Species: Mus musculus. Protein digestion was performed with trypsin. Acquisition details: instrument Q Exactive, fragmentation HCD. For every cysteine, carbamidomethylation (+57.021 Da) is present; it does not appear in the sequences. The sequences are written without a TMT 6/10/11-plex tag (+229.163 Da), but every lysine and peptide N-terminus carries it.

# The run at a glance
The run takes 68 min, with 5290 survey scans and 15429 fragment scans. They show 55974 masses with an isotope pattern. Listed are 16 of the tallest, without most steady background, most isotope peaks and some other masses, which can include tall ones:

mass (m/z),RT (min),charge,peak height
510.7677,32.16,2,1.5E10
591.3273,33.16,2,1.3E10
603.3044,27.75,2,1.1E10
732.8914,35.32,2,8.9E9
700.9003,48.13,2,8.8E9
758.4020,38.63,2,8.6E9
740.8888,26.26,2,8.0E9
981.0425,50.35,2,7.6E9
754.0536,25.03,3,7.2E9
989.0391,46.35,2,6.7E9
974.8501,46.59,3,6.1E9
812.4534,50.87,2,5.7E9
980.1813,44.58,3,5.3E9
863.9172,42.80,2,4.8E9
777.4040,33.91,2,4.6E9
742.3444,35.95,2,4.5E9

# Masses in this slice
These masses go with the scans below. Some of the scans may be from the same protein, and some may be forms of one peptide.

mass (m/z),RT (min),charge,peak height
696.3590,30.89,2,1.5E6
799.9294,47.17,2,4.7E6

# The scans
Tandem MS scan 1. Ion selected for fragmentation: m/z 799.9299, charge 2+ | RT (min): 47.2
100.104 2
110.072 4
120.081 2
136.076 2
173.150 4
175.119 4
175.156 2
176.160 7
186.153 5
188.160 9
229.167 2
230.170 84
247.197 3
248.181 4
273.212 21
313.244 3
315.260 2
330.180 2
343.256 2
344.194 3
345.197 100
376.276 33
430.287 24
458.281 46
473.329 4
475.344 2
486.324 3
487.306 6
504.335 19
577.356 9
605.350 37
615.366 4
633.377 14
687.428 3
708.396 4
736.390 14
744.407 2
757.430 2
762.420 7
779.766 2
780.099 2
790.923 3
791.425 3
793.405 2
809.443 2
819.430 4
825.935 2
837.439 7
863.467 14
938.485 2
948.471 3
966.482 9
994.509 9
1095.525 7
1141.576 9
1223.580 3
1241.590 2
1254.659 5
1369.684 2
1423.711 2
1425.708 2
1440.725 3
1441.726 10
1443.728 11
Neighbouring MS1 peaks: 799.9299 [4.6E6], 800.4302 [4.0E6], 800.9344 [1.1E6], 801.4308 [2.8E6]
Leading candidate: DIFMTEEQK
Estimated confidence: very strong, 99%
Source protein: Sodium channel protein type 4 subunit alpha (Scn4a, Q9ER60) (or a close relative)
Labelled peaks:
120.08 → F immonium
230.17 → tag ion
345.20 → b1
376.28 → y1
430.29 → a2
458.28 → b2
486.32 → y2-H2O
487.31 → y2-NH3
504.34 → y2
577.36 → a3
605.35 → b3
615.37 → y3-H2O
633.38 → y3
708.40 → a4
736.39 → b4
744.41 → y4-H2O
762.42 → y4
790.92 → p-H2O 2+
791.43 → p-H2O 2+ isotope
809.44 → a5
819.43 → b5-H2O
837.44 → b5
863.47 → y5
938.49 → a6
948.47 → b6-H2O
966.48 → b6
994.51 → y6
1095.53 → b7
1141.58 → y7
1223.58 → b8
1254.66 → y8

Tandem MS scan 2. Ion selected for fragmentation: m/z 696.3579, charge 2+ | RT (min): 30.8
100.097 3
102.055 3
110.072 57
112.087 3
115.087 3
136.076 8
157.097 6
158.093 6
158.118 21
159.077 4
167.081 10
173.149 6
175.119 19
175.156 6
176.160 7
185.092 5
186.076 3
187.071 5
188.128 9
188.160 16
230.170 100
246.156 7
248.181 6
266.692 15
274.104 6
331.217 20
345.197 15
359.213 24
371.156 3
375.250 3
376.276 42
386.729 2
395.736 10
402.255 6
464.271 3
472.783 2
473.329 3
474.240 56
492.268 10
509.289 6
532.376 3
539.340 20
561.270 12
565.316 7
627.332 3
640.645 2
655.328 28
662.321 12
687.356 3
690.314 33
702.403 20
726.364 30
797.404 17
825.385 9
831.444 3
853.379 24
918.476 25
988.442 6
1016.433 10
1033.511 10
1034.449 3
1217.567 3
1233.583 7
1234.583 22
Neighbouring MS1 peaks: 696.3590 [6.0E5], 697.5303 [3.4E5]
Leading candidate: EDSEYYK
Estimated confidence: very strong, 99%
Source protein: Calsequestrin-2 (Casq2, O09161)
Labelled peaks:
102.06 → E immonium
136.08 → Y immonium
230.17 → tag ion
331.22 → a1
359.21 → b1
376.28 → y1
474.24 → b2
539.34 → y2
561.27 → b3
662.32 → a4
687.36 → p-H2O 2+
690.31 → b4
702.40 → y3
825.39 → a5
831.44 → y4
853.38 → b5
918.48 → y5
988.44 → a6
1016.43 → b6
1033.51 → y6

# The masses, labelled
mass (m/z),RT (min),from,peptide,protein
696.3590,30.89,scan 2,EDSEYYK,Casq2
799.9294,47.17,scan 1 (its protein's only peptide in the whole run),DIFMTEEQK,Scn4a (or a close relative) (rests on one peptide)